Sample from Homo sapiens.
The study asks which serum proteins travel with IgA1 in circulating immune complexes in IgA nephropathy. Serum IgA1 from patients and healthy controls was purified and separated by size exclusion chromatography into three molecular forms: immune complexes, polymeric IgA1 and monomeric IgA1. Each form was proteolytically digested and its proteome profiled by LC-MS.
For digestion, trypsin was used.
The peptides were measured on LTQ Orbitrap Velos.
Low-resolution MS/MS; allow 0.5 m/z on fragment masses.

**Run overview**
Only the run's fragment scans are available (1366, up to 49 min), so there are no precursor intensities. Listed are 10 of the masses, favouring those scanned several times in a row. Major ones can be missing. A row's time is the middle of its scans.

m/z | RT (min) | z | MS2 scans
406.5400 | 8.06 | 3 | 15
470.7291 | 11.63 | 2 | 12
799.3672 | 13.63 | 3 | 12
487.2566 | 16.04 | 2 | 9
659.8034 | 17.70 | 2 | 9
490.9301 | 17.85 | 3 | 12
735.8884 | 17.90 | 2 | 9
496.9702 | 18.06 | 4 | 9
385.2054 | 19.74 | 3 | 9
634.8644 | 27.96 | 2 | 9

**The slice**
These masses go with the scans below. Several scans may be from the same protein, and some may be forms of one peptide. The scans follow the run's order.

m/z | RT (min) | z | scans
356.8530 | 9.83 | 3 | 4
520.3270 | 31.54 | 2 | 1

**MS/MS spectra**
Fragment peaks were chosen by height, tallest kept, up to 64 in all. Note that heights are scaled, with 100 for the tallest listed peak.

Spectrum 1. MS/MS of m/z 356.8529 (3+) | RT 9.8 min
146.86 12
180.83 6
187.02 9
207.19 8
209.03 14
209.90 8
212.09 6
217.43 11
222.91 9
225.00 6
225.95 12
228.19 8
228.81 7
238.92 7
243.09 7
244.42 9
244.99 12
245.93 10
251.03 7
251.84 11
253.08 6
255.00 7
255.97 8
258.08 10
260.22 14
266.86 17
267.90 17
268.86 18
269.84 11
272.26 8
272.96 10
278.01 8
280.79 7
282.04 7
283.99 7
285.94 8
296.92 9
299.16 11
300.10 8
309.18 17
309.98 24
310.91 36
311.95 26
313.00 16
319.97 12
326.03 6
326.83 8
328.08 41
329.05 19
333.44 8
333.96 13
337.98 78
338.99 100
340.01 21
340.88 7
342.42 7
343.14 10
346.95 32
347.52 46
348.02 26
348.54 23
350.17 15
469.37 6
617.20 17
Peak labels: nothing assigned
Leading candidate: no reliable match

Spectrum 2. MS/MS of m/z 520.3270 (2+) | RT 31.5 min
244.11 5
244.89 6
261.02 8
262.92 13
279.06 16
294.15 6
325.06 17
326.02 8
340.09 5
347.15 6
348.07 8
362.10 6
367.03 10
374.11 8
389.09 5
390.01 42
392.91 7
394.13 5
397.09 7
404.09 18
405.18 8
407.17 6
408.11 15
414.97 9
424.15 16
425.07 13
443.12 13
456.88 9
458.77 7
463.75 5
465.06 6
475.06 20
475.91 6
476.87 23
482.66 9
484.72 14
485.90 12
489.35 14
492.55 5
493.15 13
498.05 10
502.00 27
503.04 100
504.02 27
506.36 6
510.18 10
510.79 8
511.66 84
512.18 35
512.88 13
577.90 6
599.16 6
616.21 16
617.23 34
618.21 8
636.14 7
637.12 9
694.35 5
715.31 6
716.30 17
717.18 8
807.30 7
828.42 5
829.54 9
Peak labels: y3 +LSK 347.15, y4 +G 404.09, y5 +V 503.04, y6 +I 616.21, y7 +V 715.31, y8 +L 828.42, b3 +NPL 325.06, b4 +V 424.15, y6-NH3 599.16, b4-NH3 407.17, p-H2O²⁺ 511.66, p-NH3²⁺ 512.18, y5 iso1 504.02
Leading candidate: NPLVIVGLSK
Confidence: 99%
Source protein: Coagulation factor V (F5, P12259)

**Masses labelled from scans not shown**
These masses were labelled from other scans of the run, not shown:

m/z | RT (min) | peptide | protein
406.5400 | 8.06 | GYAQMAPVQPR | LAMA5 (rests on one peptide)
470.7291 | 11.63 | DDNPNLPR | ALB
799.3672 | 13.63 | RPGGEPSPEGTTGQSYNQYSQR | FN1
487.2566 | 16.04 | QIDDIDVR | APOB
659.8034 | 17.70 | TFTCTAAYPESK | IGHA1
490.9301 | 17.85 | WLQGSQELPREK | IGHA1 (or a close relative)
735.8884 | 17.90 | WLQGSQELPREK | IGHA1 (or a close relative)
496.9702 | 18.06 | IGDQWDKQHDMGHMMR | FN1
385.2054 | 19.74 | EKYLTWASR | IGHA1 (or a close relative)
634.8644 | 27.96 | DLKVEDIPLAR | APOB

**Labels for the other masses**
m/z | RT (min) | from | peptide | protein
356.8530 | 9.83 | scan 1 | no label | -
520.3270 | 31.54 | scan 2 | NPLVIVGLSK | F5